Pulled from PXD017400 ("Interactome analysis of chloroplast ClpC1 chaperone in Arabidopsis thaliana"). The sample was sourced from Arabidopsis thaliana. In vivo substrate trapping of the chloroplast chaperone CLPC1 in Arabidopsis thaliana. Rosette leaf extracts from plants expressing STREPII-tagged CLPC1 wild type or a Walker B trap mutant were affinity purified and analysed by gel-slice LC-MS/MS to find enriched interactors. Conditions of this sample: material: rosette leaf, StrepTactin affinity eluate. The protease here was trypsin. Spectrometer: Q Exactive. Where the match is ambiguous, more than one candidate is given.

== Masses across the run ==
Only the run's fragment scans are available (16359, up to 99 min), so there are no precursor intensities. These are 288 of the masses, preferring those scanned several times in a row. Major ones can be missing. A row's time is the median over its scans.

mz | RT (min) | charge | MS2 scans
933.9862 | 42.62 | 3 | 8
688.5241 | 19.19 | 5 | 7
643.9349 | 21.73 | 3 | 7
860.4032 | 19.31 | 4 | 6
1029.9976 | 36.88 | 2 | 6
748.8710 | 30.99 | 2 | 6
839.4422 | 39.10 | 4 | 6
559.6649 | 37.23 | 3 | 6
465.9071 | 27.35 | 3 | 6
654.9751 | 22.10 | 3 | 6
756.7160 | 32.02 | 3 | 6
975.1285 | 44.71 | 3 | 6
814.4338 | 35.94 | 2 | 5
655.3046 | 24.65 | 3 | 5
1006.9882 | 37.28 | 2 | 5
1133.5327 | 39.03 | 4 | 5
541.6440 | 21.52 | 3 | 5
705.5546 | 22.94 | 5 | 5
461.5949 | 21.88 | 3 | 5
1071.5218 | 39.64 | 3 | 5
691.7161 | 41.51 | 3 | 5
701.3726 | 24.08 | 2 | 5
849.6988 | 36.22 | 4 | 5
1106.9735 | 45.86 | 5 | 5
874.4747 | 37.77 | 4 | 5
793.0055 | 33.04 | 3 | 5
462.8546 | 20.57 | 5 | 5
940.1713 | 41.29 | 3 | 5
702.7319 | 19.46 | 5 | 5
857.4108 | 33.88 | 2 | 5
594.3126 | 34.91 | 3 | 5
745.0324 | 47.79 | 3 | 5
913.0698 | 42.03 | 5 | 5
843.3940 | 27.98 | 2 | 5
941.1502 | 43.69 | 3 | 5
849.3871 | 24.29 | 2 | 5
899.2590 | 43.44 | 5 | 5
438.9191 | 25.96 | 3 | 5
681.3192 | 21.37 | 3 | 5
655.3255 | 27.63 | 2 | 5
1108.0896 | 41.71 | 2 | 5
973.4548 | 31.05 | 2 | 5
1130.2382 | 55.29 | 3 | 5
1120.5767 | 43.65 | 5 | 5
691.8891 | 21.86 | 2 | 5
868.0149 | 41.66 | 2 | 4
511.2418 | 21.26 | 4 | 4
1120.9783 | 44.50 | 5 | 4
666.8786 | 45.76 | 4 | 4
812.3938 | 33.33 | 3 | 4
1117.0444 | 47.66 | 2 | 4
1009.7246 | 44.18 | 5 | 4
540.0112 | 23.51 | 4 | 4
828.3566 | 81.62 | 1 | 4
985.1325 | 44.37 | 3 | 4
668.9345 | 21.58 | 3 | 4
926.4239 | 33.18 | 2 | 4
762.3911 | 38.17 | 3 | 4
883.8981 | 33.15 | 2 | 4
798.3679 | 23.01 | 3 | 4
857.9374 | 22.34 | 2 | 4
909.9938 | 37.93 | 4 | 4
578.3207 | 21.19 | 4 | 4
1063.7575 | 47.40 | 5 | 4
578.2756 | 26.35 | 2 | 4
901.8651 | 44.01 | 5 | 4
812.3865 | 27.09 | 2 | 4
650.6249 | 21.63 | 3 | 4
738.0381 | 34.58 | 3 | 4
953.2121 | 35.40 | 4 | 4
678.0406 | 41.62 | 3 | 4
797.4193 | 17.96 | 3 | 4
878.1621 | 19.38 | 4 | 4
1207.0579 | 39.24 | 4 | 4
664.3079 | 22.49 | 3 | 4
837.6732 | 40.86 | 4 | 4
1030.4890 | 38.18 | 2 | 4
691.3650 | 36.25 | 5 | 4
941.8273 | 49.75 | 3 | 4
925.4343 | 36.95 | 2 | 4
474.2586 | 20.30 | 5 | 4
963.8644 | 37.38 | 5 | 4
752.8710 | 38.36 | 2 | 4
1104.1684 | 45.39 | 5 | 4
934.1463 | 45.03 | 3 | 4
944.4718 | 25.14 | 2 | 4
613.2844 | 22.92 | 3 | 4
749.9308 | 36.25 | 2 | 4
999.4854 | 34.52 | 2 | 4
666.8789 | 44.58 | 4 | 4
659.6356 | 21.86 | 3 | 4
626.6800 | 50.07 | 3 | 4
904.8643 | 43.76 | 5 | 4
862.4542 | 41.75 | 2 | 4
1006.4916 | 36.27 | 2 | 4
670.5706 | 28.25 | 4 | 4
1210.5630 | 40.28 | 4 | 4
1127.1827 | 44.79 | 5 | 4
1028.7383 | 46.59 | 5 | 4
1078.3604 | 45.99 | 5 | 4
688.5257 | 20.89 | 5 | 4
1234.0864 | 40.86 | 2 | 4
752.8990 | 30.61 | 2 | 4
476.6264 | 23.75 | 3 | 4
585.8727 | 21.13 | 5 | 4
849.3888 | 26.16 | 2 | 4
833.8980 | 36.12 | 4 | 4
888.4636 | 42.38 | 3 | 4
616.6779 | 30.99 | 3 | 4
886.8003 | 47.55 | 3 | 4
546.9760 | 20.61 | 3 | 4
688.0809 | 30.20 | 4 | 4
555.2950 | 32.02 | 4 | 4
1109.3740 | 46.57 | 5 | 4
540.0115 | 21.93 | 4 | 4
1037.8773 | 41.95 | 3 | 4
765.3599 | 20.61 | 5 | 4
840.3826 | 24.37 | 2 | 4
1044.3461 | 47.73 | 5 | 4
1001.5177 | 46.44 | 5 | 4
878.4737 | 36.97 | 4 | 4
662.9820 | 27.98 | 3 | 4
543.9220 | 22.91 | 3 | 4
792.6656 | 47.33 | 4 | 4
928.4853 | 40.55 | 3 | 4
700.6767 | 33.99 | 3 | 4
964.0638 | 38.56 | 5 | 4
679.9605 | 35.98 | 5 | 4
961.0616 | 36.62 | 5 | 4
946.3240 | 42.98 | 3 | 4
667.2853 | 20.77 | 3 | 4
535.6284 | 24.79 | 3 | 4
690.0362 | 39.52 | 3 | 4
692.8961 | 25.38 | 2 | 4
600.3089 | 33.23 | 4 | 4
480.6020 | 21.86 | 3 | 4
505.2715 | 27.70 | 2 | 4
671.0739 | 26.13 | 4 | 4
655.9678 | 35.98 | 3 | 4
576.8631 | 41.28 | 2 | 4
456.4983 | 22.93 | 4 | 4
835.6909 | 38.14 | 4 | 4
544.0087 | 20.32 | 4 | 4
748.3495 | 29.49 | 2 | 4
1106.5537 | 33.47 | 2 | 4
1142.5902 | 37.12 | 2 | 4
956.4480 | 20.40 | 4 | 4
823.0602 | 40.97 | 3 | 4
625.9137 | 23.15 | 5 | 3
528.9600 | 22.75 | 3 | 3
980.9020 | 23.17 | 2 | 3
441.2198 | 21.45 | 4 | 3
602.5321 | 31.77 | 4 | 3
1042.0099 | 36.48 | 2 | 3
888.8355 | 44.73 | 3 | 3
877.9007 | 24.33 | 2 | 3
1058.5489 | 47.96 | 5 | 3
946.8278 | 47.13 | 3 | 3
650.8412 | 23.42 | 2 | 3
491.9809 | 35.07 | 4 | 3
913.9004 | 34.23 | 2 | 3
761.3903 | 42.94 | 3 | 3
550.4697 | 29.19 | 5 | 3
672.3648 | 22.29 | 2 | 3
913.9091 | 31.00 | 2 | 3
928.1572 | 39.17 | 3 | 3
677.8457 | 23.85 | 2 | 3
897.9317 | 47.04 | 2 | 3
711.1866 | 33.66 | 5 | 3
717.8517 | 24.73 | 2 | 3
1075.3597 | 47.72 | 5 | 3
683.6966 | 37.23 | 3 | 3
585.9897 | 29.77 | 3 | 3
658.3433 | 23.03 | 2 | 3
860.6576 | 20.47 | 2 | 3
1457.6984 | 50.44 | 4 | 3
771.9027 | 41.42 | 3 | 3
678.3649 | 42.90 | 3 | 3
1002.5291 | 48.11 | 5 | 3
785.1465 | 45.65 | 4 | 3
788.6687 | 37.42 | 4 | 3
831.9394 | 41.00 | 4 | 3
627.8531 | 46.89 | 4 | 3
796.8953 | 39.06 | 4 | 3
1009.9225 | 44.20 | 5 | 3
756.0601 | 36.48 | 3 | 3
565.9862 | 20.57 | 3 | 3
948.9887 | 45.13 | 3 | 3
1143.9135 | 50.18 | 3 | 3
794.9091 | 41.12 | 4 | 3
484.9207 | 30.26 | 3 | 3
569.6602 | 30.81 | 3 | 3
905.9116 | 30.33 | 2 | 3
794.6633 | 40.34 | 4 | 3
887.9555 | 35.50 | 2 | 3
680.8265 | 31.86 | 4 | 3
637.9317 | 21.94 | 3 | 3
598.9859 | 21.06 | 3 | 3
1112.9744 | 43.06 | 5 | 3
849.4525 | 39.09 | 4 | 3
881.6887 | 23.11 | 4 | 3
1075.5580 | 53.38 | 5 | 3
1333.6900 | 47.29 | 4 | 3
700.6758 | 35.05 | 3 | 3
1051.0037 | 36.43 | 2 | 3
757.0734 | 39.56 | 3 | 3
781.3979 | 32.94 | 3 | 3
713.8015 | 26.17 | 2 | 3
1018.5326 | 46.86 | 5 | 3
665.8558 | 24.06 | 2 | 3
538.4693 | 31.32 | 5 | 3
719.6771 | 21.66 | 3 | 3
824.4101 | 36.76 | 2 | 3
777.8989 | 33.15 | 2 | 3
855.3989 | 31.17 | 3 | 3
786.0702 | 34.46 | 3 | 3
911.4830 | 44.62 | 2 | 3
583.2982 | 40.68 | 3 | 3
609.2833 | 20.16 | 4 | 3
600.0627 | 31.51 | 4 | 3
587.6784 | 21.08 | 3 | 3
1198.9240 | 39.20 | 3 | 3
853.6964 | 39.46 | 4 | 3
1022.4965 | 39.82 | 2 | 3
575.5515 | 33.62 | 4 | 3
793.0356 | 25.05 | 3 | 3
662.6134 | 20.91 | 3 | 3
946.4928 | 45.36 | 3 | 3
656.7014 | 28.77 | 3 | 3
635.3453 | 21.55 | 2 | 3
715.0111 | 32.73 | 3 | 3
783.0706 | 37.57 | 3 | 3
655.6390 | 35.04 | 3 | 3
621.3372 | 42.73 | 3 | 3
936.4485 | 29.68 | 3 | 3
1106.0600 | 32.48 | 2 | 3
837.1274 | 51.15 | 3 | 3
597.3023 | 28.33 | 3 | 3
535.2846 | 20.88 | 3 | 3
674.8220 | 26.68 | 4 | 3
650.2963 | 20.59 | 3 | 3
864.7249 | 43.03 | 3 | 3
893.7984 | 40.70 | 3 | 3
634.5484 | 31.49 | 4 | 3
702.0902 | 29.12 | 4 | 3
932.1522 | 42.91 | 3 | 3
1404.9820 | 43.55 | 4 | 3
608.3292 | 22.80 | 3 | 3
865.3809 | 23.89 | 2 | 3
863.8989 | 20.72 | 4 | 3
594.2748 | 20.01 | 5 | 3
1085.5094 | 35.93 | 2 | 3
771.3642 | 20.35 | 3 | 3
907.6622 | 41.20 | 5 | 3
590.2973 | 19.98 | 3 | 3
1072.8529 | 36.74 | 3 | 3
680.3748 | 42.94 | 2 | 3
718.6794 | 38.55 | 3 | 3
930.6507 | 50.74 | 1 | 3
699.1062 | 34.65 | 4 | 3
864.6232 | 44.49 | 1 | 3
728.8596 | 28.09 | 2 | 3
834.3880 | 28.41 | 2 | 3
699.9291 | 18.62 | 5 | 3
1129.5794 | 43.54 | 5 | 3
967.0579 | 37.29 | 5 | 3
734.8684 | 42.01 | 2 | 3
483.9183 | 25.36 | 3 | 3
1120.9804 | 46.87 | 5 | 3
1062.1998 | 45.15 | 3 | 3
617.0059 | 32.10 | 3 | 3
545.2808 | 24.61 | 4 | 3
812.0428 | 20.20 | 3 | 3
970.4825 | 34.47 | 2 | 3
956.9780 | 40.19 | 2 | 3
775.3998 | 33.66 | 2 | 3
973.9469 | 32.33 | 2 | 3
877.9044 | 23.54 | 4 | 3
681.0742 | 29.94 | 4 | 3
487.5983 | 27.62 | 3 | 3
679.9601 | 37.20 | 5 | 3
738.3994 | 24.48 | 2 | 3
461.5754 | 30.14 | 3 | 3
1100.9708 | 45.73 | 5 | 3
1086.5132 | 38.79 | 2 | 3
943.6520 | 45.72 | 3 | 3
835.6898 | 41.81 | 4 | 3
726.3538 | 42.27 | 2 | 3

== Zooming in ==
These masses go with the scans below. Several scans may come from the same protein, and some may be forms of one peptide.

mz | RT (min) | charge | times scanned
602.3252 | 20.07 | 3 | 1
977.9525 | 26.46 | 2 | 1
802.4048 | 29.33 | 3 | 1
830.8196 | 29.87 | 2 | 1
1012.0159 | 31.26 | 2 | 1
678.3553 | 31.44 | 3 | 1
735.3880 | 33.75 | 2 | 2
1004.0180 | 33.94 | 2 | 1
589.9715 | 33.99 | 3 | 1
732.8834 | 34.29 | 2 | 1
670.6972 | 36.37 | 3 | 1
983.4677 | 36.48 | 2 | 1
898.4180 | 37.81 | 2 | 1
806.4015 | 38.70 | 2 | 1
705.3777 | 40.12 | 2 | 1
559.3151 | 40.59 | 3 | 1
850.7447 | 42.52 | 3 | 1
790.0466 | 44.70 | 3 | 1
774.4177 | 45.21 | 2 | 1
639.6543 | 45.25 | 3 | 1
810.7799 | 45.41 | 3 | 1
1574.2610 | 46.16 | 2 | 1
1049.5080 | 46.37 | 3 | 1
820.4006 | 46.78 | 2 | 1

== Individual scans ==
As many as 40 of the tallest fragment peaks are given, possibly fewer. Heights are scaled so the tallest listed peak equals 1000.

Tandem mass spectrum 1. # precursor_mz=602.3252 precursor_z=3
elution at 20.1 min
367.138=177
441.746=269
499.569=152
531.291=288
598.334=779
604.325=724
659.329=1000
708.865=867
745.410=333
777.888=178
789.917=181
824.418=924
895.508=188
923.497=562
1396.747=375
Peak identities: y6 745.410 | y7²⁺ +H 441.746 | y10²⁺ +PEV 604.325 | b6 598.334 | b8 +PE 824.418 | b9 +V 923.497 | b12²⁺ +HQE 659.329 | b13²⁺ +V 708.865
Sequence: GGIVRDPEVHQEVLEK [90%]
Source protein: RNA-binding S4 domain-containing protein (AN1_LOCUS14005, A0A654FBI1)

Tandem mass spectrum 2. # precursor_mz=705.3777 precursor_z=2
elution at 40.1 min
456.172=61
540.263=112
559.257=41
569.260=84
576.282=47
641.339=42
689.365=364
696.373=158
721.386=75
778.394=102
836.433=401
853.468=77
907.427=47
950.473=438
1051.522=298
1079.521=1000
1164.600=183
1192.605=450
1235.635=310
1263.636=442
Peak identities: y6 721.386 | b4 576.282 | b5 +L 689.365 | b6 +F 836.433 | b7 +N 950.473 | b8 +E 1079.521 | b8²⁺ 540.263 | b9 +L 1192.605 | b10 +A 1263.636 | b4-NH3 559.257 | a8 1051.522 | precursor-H2O²⁺ 696.373
Sequence: [+27.9949]-IRDYLFNELAK [60%]
Source protein: ATP-dependent Clp protease proteolytic subunit-related protein 2, chloroplastic (CLPR2, Q9XJ36), if the peptide is right

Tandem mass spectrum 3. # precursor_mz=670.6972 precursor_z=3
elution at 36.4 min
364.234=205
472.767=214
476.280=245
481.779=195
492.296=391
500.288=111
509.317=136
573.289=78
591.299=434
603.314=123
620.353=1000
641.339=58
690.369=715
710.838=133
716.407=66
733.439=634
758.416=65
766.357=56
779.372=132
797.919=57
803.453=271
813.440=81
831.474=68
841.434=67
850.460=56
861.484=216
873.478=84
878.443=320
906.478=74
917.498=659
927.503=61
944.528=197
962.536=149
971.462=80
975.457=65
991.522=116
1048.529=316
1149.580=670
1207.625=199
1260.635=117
Peak identities: y4 476.280 | y5 +D 591.299 | y6 +V 690.369 | y7 +I 803.453 | y8 +N 917.498 | y9 +M 1048.529 | y10 +T 1149.580 | b3 +HIL 364.234 | b4 +Q 492.296 | b5 +Q 620.353 | b6 +L 733.439 | b7 +Q 861.484 | b8 +T 962.536 | b8²⁺ 481.779 | b10 +MN 1207.625 | y5-H2O 573.289 | y11-NH3 1260.635 | b6-NH3 716.407 | b8-H2O 944.528 | b8-H2O²⁺ 472.767
Sequence: HILQQLQTMNIVDLDTK [99%]
Source protein: Small ribosomal subunit protein eS19x (RPS19C, Q9FNP8)

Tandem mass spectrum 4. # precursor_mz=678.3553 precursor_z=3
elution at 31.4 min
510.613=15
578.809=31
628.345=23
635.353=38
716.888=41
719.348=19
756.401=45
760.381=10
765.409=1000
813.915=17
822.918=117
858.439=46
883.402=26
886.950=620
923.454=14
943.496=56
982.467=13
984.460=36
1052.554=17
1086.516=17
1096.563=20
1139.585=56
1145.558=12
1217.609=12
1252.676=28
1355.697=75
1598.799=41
Peak identities: y5 628.345 | y10²⁺ 578.809 | y11²⁺ +L 635.353 | y12²⁺ +Y 716.888 | y13²⁺ +P 765.409 | y14²⁺ +D 822.918 | y15²⁺ +A 858.439 | y16²⁺ +G 886.950 | y17²⁺ +L 943.496 | y9-NH3 1052.554 | y10-NH3 1139.585 | y11-NH3 1252.676 | y13-H2O²⁺ 756.401 | y14-H2O²⁺ 813.915
Sequence: FLGADPYLSGEVRPIQDR [99%]
Source protein: Lon N-terminal domain-containing protein (At1g35340, A0A654EGZ9)

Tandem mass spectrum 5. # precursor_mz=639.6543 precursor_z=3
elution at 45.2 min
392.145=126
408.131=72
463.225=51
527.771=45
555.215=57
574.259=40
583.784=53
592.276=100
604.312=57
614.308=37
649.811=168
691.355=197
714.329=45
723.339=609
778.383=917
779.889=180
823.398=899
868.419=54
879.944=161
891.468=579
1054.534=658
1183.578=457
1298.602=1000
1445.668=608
Peak identities: y4 604.312 | y5 +S 691.355 | y6 +S 778.383 | y7 +L 891.468 | y8 +Y 1054.534 | y8²⁺ 527.771 | y9 +E 1183.578 | y10 +D 1298.602 | y10²⁺ 649.811 | y11 +F 1445.668 | y11²⁺ 723.339 | y12²⁺ +L 779.889 | y13²⁺ +S 823.398 | y14²⁺ +I 879.944 | y9-NH3²⁺ 583.784 | y11-H2O²⁺ 714.329 | internal-FDE 392.145
Sequence: SAISLFDEYLSSWDKR [99%]
Source protein: Putative ribosomal large subunit pseudouridine synthase SVR1, chloroplastic (SVR1, Q8L960)

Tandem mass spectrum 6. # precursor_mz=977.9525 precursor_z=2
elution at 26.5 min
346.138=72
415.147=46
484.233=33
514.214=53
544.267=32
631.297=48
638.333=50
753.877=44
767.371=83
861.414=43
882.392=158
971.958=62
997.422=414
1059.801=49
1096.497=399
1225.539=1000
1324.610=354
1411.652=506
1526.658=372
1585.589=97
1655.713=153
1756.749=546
Peak identities: y5 638.333 | y6 +E 767.371 | y7 +D 882.392 | y8 +D 997.422 | y9 +V 1096.497 | y10 +E 1225.539 | y11 +V 1324.610 | y12 +S 1411.652 | y13 +D 1526.658 | y14 +E 1655.713 | y15 +T 1756.749 | b5 544.267 | b6 +S 631.297
Sequence: VVTEDSVEVDDENSYVR [99%]
Source protein: Protein AE7 (AE7, Q9C9G6)

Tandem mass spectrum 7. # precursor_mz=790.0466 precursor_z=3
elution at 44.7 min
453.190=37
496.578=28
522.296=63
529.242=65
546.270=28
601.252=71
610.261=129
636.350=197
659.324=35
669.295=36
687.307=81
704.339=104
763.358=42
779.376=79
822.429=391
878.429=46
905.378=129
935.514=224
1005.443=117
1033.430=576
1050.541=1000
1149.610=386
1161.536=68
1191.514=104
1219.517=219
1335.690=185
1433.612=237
Peak identities: y5 636.350 | y6 +W 822.429 | y7 +I 935.514 | y8 +D 1050.541 | y9 +V 1149.610 | y10 +W 1335.690 | b4 529.242 | b6 +GT 687.307 | b7 +W[+31.9898] 905.378 | b7²⁺ 453.190 | b8 +Q 1033.430 | b9 +W 1219.517 | b9²⁺ 610.261 | b11 +VD 1433.612 | b6-H2O 669.295 | b9-H2O²⁺ 601.252 | a8 1005.443 | a9 1191.514
Sequence: NREEGTW[+31.9898]QWVDIWNALYR [90%]
Source protein: ATP-dependent Clp protease proteolytic subunit-related protein 2, chloroplastic (CLPR2, Q9XJ36)

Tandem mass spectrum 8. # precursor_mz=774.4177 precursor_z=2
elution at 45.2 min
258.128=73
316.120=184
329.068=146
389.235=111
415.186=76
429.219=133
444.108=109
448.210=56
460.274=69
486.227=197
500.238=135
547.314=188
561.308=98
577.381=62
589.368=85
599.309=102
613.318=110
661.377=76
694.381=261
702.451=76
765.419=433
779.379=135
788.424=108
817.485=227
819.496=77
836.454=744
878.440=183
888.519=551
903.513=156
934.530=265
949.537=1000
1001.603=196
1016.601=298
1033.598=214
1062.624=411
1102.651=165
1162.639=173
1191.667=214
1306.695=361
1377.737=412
Peak identities: y3 +IEK 389.235 | y4 +A 460.274 | y5 +S 547.314 | y6 +F 694.381 | y7 +A 765.419 | y8 +A 836.454 | y9 +L 949.537 | y10 +I 1062.624 | y11 +E 1191.667 | y12 +D 1306.695 | y13 +A 1377.737 | b5 486.227 | b6 +I 599.309
Sequence: VAADEILAAFSAIEK [90%]
Source protein: hypothetical protein (AT9943_LOCUS1560, A0A7G2DXL7)

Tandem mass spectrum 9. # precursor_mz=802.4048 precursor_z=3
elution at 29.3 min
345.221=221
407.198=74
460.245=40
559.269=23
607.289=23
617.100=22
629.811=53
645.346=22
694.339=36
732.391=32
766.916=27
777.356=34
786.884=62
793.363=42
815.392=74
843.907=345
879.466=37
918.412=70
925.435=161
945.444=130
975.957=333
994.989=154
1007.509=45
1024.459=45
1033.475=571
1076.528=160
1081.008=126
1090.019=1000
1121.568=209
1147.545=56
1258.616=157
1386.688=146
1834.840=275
Peak identities: y4 460.245 | y6 +GK 645.346 | y7 +S 732.391 | y8 +F 879.466 | y10 +GA 1007.509 | y12 +GG 1121.568 | y13 +H 1258.616 | y13²⁺ 629.811 | y15 +GA 1386.688 | y16²⁺ +W 786.884 | y17²⁺ +G 815.392 | y18²⁺ +G 843.907 | y19²⁺ +Y 925.435 | y20²⁺ +T 975.957 | y21²⁺ +D 1033.475 | y22²⁺ +I 1090.019 | b10 1076.528 | y21-H2O²⁺ 1024.459 | y22-H2O²⁺ 1081.008
Sequence: IIIDTYGGWGAHGGGAFSGKDPTK [99%]
Source protein: S-adenosylmethionine synthase 4 (METK4, Q9LUT2) (or a close relative)

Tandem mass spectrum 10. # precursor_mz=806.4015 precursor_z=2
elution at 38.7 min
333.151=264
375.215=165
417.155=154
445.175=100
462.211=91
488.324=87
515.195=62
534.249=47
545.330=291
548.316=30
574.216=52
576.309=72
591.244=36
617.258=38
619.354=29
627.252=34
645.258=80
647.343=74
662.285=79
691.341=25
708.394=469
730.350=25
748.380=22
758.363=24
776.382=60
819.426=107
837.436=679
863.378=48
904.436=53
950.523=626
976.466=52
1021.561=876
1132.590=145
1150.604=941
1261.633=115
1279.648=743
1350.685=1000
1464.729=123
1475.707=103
Peak identities: y5 545.330 | y6 +Y 708.394 | y7 +E 837.436 | y8 +I 950.523 | y9 +A 1021.561 | y10 +E 1150.604 | y11 +E 1279.648 | y13 +NA 1464.729 | b5 591.244 | b6 +A 662.285 | y7-H2O 819.426 | y10-H2O 1132.590 | y11-H2O 1261.633 | b4-NH3 445.175 | b5-NH3 574.216 | b6-NH3 645.258
Sequence: FNAEEAIEYGLIDK [99%]
Source protein: ATP-dependent Clp protease proteolytic subunit-related protein 2, chloroplastic (CLPR2, Q9XJ36)

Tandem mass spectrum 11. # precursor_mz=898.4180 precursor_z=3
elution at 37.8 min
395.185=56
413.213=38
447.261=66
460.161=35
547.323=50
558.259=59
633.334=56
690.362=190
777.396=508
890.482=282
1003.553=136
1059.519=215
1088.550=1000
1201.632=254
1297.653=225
Peak identities: y5 690.362 | y6 +S 777.396 | y7 +L 890.482 | y8 +L 1003.553
Sequence: [+42.0106]-MEEERNNPHHSTADLLSWSEIR [60%]
Source protein: hypothetical protein (At2g22270, A0A178VSH9), if the peptide is right

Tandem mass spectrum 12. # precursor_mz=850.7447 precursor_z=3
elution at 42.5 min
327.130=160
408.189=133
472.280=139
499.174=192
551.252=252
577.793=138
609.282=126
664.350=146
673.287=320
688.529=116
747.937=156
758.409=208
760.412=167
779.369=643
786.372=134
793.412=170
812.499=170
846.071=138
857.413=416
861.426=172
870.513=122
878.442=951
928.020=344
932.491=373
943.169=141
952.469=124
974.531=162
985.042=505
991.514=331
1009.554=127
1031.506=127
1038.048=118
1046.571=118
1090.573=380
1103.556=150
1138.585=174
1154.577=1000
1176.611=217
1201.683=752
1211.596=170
Peak identities: y5 673.287 | y6 +I 786.372 | y7 +A 857.413 | y10 +PSL 1154.577 | y10²⁺ 577.793 | y7-CH4SO 793.412 | y10-CH4SO 1090.573 | internal-N[+0.9840]GPG 327.130
Sequence: IYMYLN[+0.9840]GPGGDLTPSLAIYDTM[+15.9949]K [60%]
Source protein: ATP-dependent Clp protease proteolytic subunit-related protein 2, chloroplastic (CLPR2, Q9XJ36), if the peptide is right

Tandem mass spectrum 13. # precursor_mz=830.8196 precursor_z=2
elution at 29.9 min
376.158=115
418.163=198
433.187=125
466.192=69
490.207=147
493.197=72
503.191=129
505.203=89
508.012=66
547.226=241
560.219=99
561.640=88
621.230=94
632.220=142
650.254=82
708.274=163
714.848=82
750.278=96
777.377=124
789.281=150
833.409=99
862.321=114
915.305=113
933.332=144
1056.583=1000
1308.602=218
Peak identities: y4 376.158 | y5 +G 433.187 | y6 +G 490.207 | y7 +G 547.226 | b9 750.278 | b6-H2O 503.191 | b7-H2O 560.219 | b10-H2O 789.281 | b12-H2O 933.332
Sequence: EGGGYGGGDGGSYGGGGGGW [90%]
Source protein: Glycine-rich RNA-binding protein 8 (RBG8, Q03251)

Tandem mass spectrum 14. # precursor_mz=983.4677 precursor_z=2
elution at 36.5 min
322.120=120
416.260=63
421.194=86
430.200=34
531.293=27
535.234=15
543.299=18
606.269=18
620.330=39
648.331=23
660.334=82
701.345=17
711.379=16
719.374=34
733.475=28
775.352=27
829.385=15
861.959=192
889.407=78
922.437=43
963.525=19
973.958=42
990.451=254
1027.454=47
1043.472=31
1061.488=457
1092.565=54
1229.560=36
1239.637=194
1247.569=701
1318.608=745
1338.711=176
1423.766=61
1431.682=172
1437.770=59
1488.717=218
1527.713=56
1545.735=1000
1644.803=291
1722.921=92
Peak identities: y3 +LQR 416.260 | y4 +D 531.293 | y5 +E 660.334 | y6 +D 775.352 | y7 +N 889.407 | y8 +T 990.451 | y9 +A 1061.488 | y10 +W 1247.569 | y11 +A 1318.608 | y12 +L 1431.682 | y13 +G 1488.717 | y14 +G 1545.735 | y15 +V 1644.803 | b2 +C[+71.0371]F 322.120 | b3 +V 421.194 | b5 +GG 535.234 | y9-H2O 1043.472 | y10-H2O 1229.560 | y14-H2O 1527.713 | b7-H2O 701.345
Sequence: C[+71.0371]FVGGLAWATNDEDLQR [75%]
Source protein: Glycine-rich RNA-binding protein 8 (RBG8, Q03251), if the peptide is right

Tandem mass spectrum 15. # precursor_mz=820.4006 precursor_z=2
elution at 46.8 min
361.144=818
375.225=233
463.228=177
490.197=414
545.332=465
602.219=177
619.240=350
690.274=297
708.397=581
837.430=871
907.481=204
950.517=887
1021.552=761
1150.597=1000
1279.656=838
Against scan 10, the neutral mass is about 28.00 Da heavier. Recurring here: scan 10's y5, y6, y7, y8, y9, y10 and y11. Shifted by that mass: that scan's b5 to 619.240, b6 to 690.274.
Peak identities: y3 +IDK 375.225 | y5 +GL 545.332 | y6 +Y 708.397 | y7 +E 837.430 | y8 +I 950.517 | y9 +A 1021.552 | y10 +E 1150.597 | y11 +E 1279.656 | b3 +[+27.9949]-FNA 361.144 | b4 +E 490.197 | b5 +E 619.240 | b6 +A 690.274 | b5-NH3 602.219
Sequence: [+27.9949]-FNAEEAIEYGLIDK [90%]
Source protein: ATP-dependent Clp protease proteolytic subunit-related protein 2, chloroplastic (CLPR2, Q9XJ36)

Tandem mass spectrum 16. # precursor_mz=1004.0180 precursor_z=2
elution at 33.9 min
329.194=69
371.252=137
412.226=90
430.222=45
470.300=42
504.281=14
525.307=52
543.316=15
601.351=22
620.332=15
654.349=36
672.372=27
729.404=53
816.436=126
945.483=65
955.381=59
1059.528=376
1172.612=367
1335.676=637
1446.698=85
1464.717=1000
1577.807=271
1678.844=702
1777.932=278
Peak identities: y4 470.300 | y5 +M 601.351 | y7 +GA 729.404 | y8 +S 816.436 | y9 +E 945.483 | y10 +N 1059.528 | y11 +I 1172.612 | y12 +Y 1335.676 | y13 +E 1464.717 | y14 +I 1577.807 | y15 +T 1678.844 | y16 +V 1777.932 | b4 430.222 | b5 +I 543.316 | y13-H2O 1446.698 | b4-H2O 412.226 | b5-H2O 525.307 | b6-H2O 654.349
Sequence: TQVTIEYINESGAMVPVR [99%]
Source protein: S-adenosylmethionine synthase 4 (METK4, Q9LUT2)

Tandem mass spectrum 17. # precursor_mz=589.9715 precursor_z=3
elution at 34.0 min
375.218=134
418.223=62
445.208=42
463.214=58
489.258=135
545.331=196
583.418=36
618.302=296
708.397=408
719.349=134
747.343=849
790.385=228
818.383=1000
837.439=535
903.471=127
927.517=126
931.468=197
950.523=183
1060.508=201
Against scan 10, this peptide measures about 156.10 Da heavier. Shared peaks include scan 10's y5, y6, y7 and y8. Shifted by that mass: scan 10's b5 to 747.343 (b6 here), b6 to 818.383 (b7 here).
Peak identities: y5 545.331 | y6 +Y 708.397 | y7 +E 837.439 | y8 +I 950.523 | b3 +RFN 418.223 | b4 +A 489.258 | b5 +E 618.302 | b6 +E 747.343 | b7 +A 818.383 | b8 +I 931.468 | b9 +E 1060.508 | a6 719.349 | a7 790.385 | a8 903.471
Sequence: RFNAEEAIEYGLIDK [99%]
Source protein: ATP-dependent Clp protease proteolytic subunit-related protein 2, chloroplastic (CLPR2, Q9XJ36)

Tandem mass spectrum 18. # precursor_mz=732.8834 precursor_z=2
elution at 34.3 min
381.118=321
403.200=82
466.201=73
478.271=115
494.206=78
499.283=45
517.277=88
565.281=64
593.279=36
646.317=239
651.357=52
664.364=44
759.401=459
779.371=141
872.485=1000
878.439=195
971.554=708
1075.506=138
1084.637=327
Peak identities: y4 517.277 | y5 +E 646.317 | y6 +I 759.401 | y7 +L 872.485 | y8 +V 971.554 | y9 +L 1084.637 | y11²⁺ +GC[+57.0215] 651.357 | b3 +YGC[+57.0215] 381.118 | b4 +L 494.206 | b5 +V 593.279 | a5 565.281
Sequence: YGC[+57.0215]LVLIENVER [99%]
Source protein: Lon N-terminal domain-containing protein (At1g35340, A0A654EGZ9)

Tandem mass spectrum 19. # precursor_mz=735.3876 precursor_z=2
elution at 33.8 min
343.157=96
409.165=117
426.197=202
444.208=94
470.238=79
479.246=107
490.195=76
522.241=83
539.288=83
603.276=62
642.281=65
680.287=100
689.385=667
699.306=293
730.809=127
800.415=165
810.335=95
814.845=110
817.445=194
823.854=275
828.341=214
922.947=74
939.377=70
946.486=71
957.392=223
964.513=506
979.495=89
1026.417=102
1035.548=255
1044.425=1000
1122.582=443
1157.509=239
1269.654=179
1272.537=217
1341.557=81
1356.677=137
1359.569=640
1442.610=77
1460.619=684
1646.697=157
Peak identities: y5 479.246 | y7 +PI 689.385 | y8 +Q 817.445 | y9 +F 964.513 | y10 +A 1035.548 | y11 +S 1122.582 | y12 +F 1269.654 | y13 +S 1356.677 | y8-NH3 800.415
Sequence: LSFSAFQPISGSTK [99%]
Source protein: Lon N-terminal domain-containing protein (At1g35340, A0A654EGZ9)

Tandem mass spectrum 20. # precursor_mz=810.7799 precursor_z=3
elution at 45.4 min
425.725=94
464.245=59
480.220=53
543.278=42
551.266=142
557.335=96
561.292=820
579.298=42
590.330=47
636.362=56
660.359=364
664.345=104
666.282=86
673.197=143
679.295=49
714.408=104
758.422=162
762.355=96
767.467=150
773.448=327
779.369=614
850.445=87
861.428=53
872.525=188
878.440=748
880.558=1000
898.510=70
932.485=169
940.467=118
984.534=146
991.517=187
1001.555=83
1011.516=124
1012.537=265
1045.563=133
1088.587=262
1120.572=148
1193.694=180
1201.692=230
Peak identities: y4 464.245 | y5 +P 561.292 | y6 +V 660.359 | y7 +L 773.448 | y8 +V 872.525 | y9 +E 1001.555 | y10 +S 1088.587 | b5 557.335 | b7 +PL 767.467 | b8 +L 880.558 | y5-H2O 543.278 | y9-NH3 984.534 | b6-H2O 636.362 | b11-H2O 1193.694
Sequence: KSLDLPLLPFSMSEVLVPTESK [90%]
Source protein: Lon N-terminal domain-containing protein (At1g35340, A0A654EGZ9)

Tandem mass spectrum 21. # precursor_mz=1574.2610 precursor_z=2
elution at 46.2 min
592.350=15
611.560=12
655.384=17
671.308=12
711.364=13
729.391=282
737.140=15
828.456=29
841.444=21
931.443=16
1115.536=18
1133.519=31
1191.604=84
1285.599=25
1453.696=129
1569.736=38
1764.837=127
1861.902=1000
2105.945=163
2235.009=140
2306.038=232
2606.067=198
Peak identities: y6 729.391 | y7 +V 828.456 | y10 +ESF 1191.604 | y12 +FD 1453.696 | y15 +PVD 1764.837 | y16 +P 1861.902 | y16²⁺ 931.443 | y18 +DE 2105.945 | y19 +E 2235.009 | y20 +A 2306.038 | b6 655.384 | b7 +W 841.444 | b11 1285.599
Sequence: LINSLNWAEDEPPVDFDESFVPSLQER with an M+1 precursor [90%]
Source protein: Lon N-terminal domain-containing protein (At1g35340, A0A654EGZ9)

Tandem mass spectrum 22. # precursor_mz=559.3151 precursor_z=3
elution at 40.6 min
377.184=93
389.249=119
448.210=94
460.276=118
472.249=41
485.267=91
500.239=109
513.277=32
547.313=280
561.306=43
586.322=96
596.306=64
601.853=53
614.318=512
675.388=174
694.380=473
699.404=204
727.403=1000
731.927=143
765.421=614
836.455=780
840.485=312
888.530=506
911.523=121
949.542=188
Relative to scan 8, this peptide measures about 128.10 Da heavier. Shared peaks include scan 8's y4, y5, y6, y7, y8 and y9. Moved by the same mass: scan 8's b5 to 614.318 (b6 here), b6 to 727.403 (b7 here).
Peak identities: y4 460.276 | y5 +S 547.313 | y6 +F 694.380 | y7 +A 765.421 | y8 +A 836.455 | y9 +L 949.542 | b5 485.267 | b6 +E 614.318 | b7 +I 727.403 | b8 +L 840.485 | b9 +A 911.523 | b6-H2O 596.306 | a6 586.322 | a7 699.404 | internal-AAFS 377.184
Sequence: KVAADEILAAFSAIEK [99%]
Source protein: hypothetical protein (AT9943_LOCUS1560, A0A7G2DXL7)

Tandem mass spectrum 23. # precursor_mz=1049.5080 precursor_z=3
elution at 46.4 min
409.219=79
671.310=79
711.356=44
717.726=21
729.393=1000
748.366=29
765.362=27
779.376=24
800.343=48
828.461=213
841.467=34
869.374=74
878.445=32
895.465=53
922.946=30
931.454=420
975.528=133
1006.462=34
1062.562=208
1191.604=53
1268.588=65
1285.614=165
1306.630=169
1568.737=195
Peak identities: y6 729.393 | y7 +V 828.461 | y8 +F 975.528 | y9 +S 1062.562 | y10 +E 1191.604 | y11 +D 1306.630 | y13 +DF 1568.737 | y16²⁺ +PPV 931.454 | b7 841.467 | b11 1285.614 | y16-NH3²⁺ 922.946 | b8-NH3 895.465 | b11-NH3 1268.588 | internal-PPVDFD 671.310
Sequence: LINSLNWAEDEPPVDFDESFVPSLQER [90%]
Source protein: Lon N-terminal domain-containing protein (At1g35340, A0A654EGZ9)

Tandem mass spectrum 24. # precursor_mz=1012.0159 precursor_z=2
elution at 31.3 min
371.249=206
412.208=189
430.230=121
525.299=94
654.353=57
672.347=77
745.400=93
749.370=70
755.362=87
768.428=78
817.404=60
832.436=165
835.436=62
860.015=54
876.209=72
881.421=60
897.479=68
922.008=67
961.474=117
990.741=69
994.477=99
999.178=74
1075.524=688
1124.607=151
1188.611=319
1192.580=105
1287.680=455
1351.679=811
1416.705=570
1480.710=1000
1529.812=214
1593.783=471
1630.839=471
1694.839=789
Against scan 16, this peptide measures about 16.00 Da heavier. The peaks in common include scan 16's b4. Shifted by that mass: scan 16's y7 to 745.400, y8 to 832.436, y9 to 961.474, y10 to 1075.524, y11 to 1188.611.
Peak identities: y7 745.400 | y8 +S 832.436 | y9 +E 961.474 | y10 +N 1075.524 | y11 +I 1188.611 | y12 +Y 1351.679 | y13 +E 1480.710 | y14 +I 1593.783 | y15 +T 1694.839 | b4 430.230 | b6 +IE 672.347 | b7 +Y 835.436 | y9-CH4SO 897.479 | y11-CH4SO 1124.607 | y13-CH4SO 1416.705 | y15-CH4SO 1630.839 | b5-H2O 525.299 | b6-H2O 654.353 | b7-H2O 817.404
Sequence: TQVTIEYINESGAM[+15.9949]VPVR [99%]
Source protein: S-adenosylmethionine synthase 4 (METK4, Q9LUT2)

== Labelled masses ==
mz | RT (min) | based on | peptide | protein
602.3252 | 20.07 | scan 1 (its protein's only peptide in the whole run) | GGIVRDPEVHQEVLEK | RNA-binding S4 domain-containing protein (A0A654FBI1) (rests on one peptide)
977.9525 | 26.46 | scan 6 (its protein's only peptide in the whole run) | VVTEDSVEVDDENSYVR | AE7 (rests on one peptide)
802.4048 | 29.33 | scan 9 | IIIDTYGGWGAHGGGAFSGKDPTK | METK4 (or a close relative)
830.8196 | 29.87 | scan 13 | EGGGYGGGDGGSYGGGGGGW | RBG8
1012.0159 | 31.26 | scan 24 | TQVTIEYINESGAM[+15.9949]VPVR | METK4
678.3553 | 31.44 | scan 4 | FLGADPYLSGEVRPIQDR | Lon N-terminal domain-containing protein (A0A654EGZ9)
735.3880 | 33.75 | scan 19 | LSFSAFQPISGSTK | Lon N-terminal domain-containing protein (A0A654EGZ9)
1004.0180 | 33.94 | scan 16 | TQVTIEYINESGAMVPVR | METK4
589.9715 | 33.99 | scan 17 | RFNAEEAIEYGLIDK | CLPR2
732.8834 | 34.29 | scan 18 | YGC[+57.0215]LVLIENVER | Lon N-terminal domain-containing protein (A0A654EGZ9)
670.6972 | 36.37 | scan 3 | HILQQLQTMNIVDLDTK | RPS19C
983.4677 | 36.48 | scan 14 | C[+71.0371]FVGGLAWATNDEDLQR (uncertain) | RBG8, if the peptide is right
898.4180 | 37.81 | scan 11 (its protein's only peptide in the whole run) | [+42.0106]-MEEERNNPHHSTADLLSWSEIR (uncertain) | hypothetical protein (A0A178VSH9), if the peptide is right (rests on one peptide)
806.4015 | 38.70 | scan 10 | FNAEEAIEYGLIDK | CLPR2
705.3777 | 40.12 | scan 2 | [+27.9949]-IRDYLFNELAK (uncertain) | CLPR2, if the peptide is right
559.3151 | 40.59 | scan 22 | KVAADEILAAFSAIEK | hypothetical protein (A0A7G2DXL7)
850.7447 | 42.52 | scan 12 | IYMYLN[+0.9840]GPGGDLTPSLAIYDTM[+15.9949]K (uncertain) | CLPR2, if the peptide is right
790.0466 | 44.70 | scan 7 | NREEGTW[+31.9898]QWVDIWNALYR | CLPR2
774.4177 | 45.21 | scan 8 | VAADEILAAFSAIEK | hypothetical protein (A0A7G2DXL7)
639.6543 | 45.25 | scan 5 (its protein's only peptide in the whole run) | SAISLFDEYLSSWDKR | SVR1 (rests on one peptide)
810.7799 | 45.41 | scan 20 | KSLDLPLLPFSMSEVLVPTESK | Lon N-terminal domain-containing protein (A0A654EGZ9)
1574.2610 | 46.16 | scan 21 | LINSLNWAEDEPPVDFDESFVPSLQER with an M+1 precursor | Lon N-terminal domain-containing protein (A0A654EGZ9)
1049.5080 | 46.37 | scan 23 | LINSLNWAEDEPPVDFDESFVPSLQER | Lon N-terminal domain-containing protein (A0A654EGZ9)
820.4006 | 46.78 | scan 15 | [+27.9949]-FNAEEAIEYGLIDK | CLPR2

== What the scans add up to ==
- Scans 4, 18, 19, 20, 21 and 23: 5 peptides of Lon N-terminal domain-containing protein (At1g35340, A0A654EGZ9). These scans cover residues 69-90, 137-148, 168-185 and 227-267 of its 316 residues.
- Scans 7, 10, 15 and 17: 3 peptides of ATP-dependent Clp protease proteolytic subunit-related protein 2, chloroplastic (CLPR2, Q9XJ36). These scans cover residues 79-96 and 244-258 of its 279 residues. Scans 2 and 12 may belong here too.
- Scans 8 and 22: 2 peptides of hypothetical protein (AT9943_LOCUS1560, A0A7G2DXL7). These scans cover residues 65-80 of its 423 residues.
- Scans 9, 16 and 24: 2 peptides of S-adenosylmethionine synthase 4 (METK4, Q9LUT2). These scans cover residues 170-187 and 254-277 of its 393 residues. 1 of the peptides could also come from a close relative.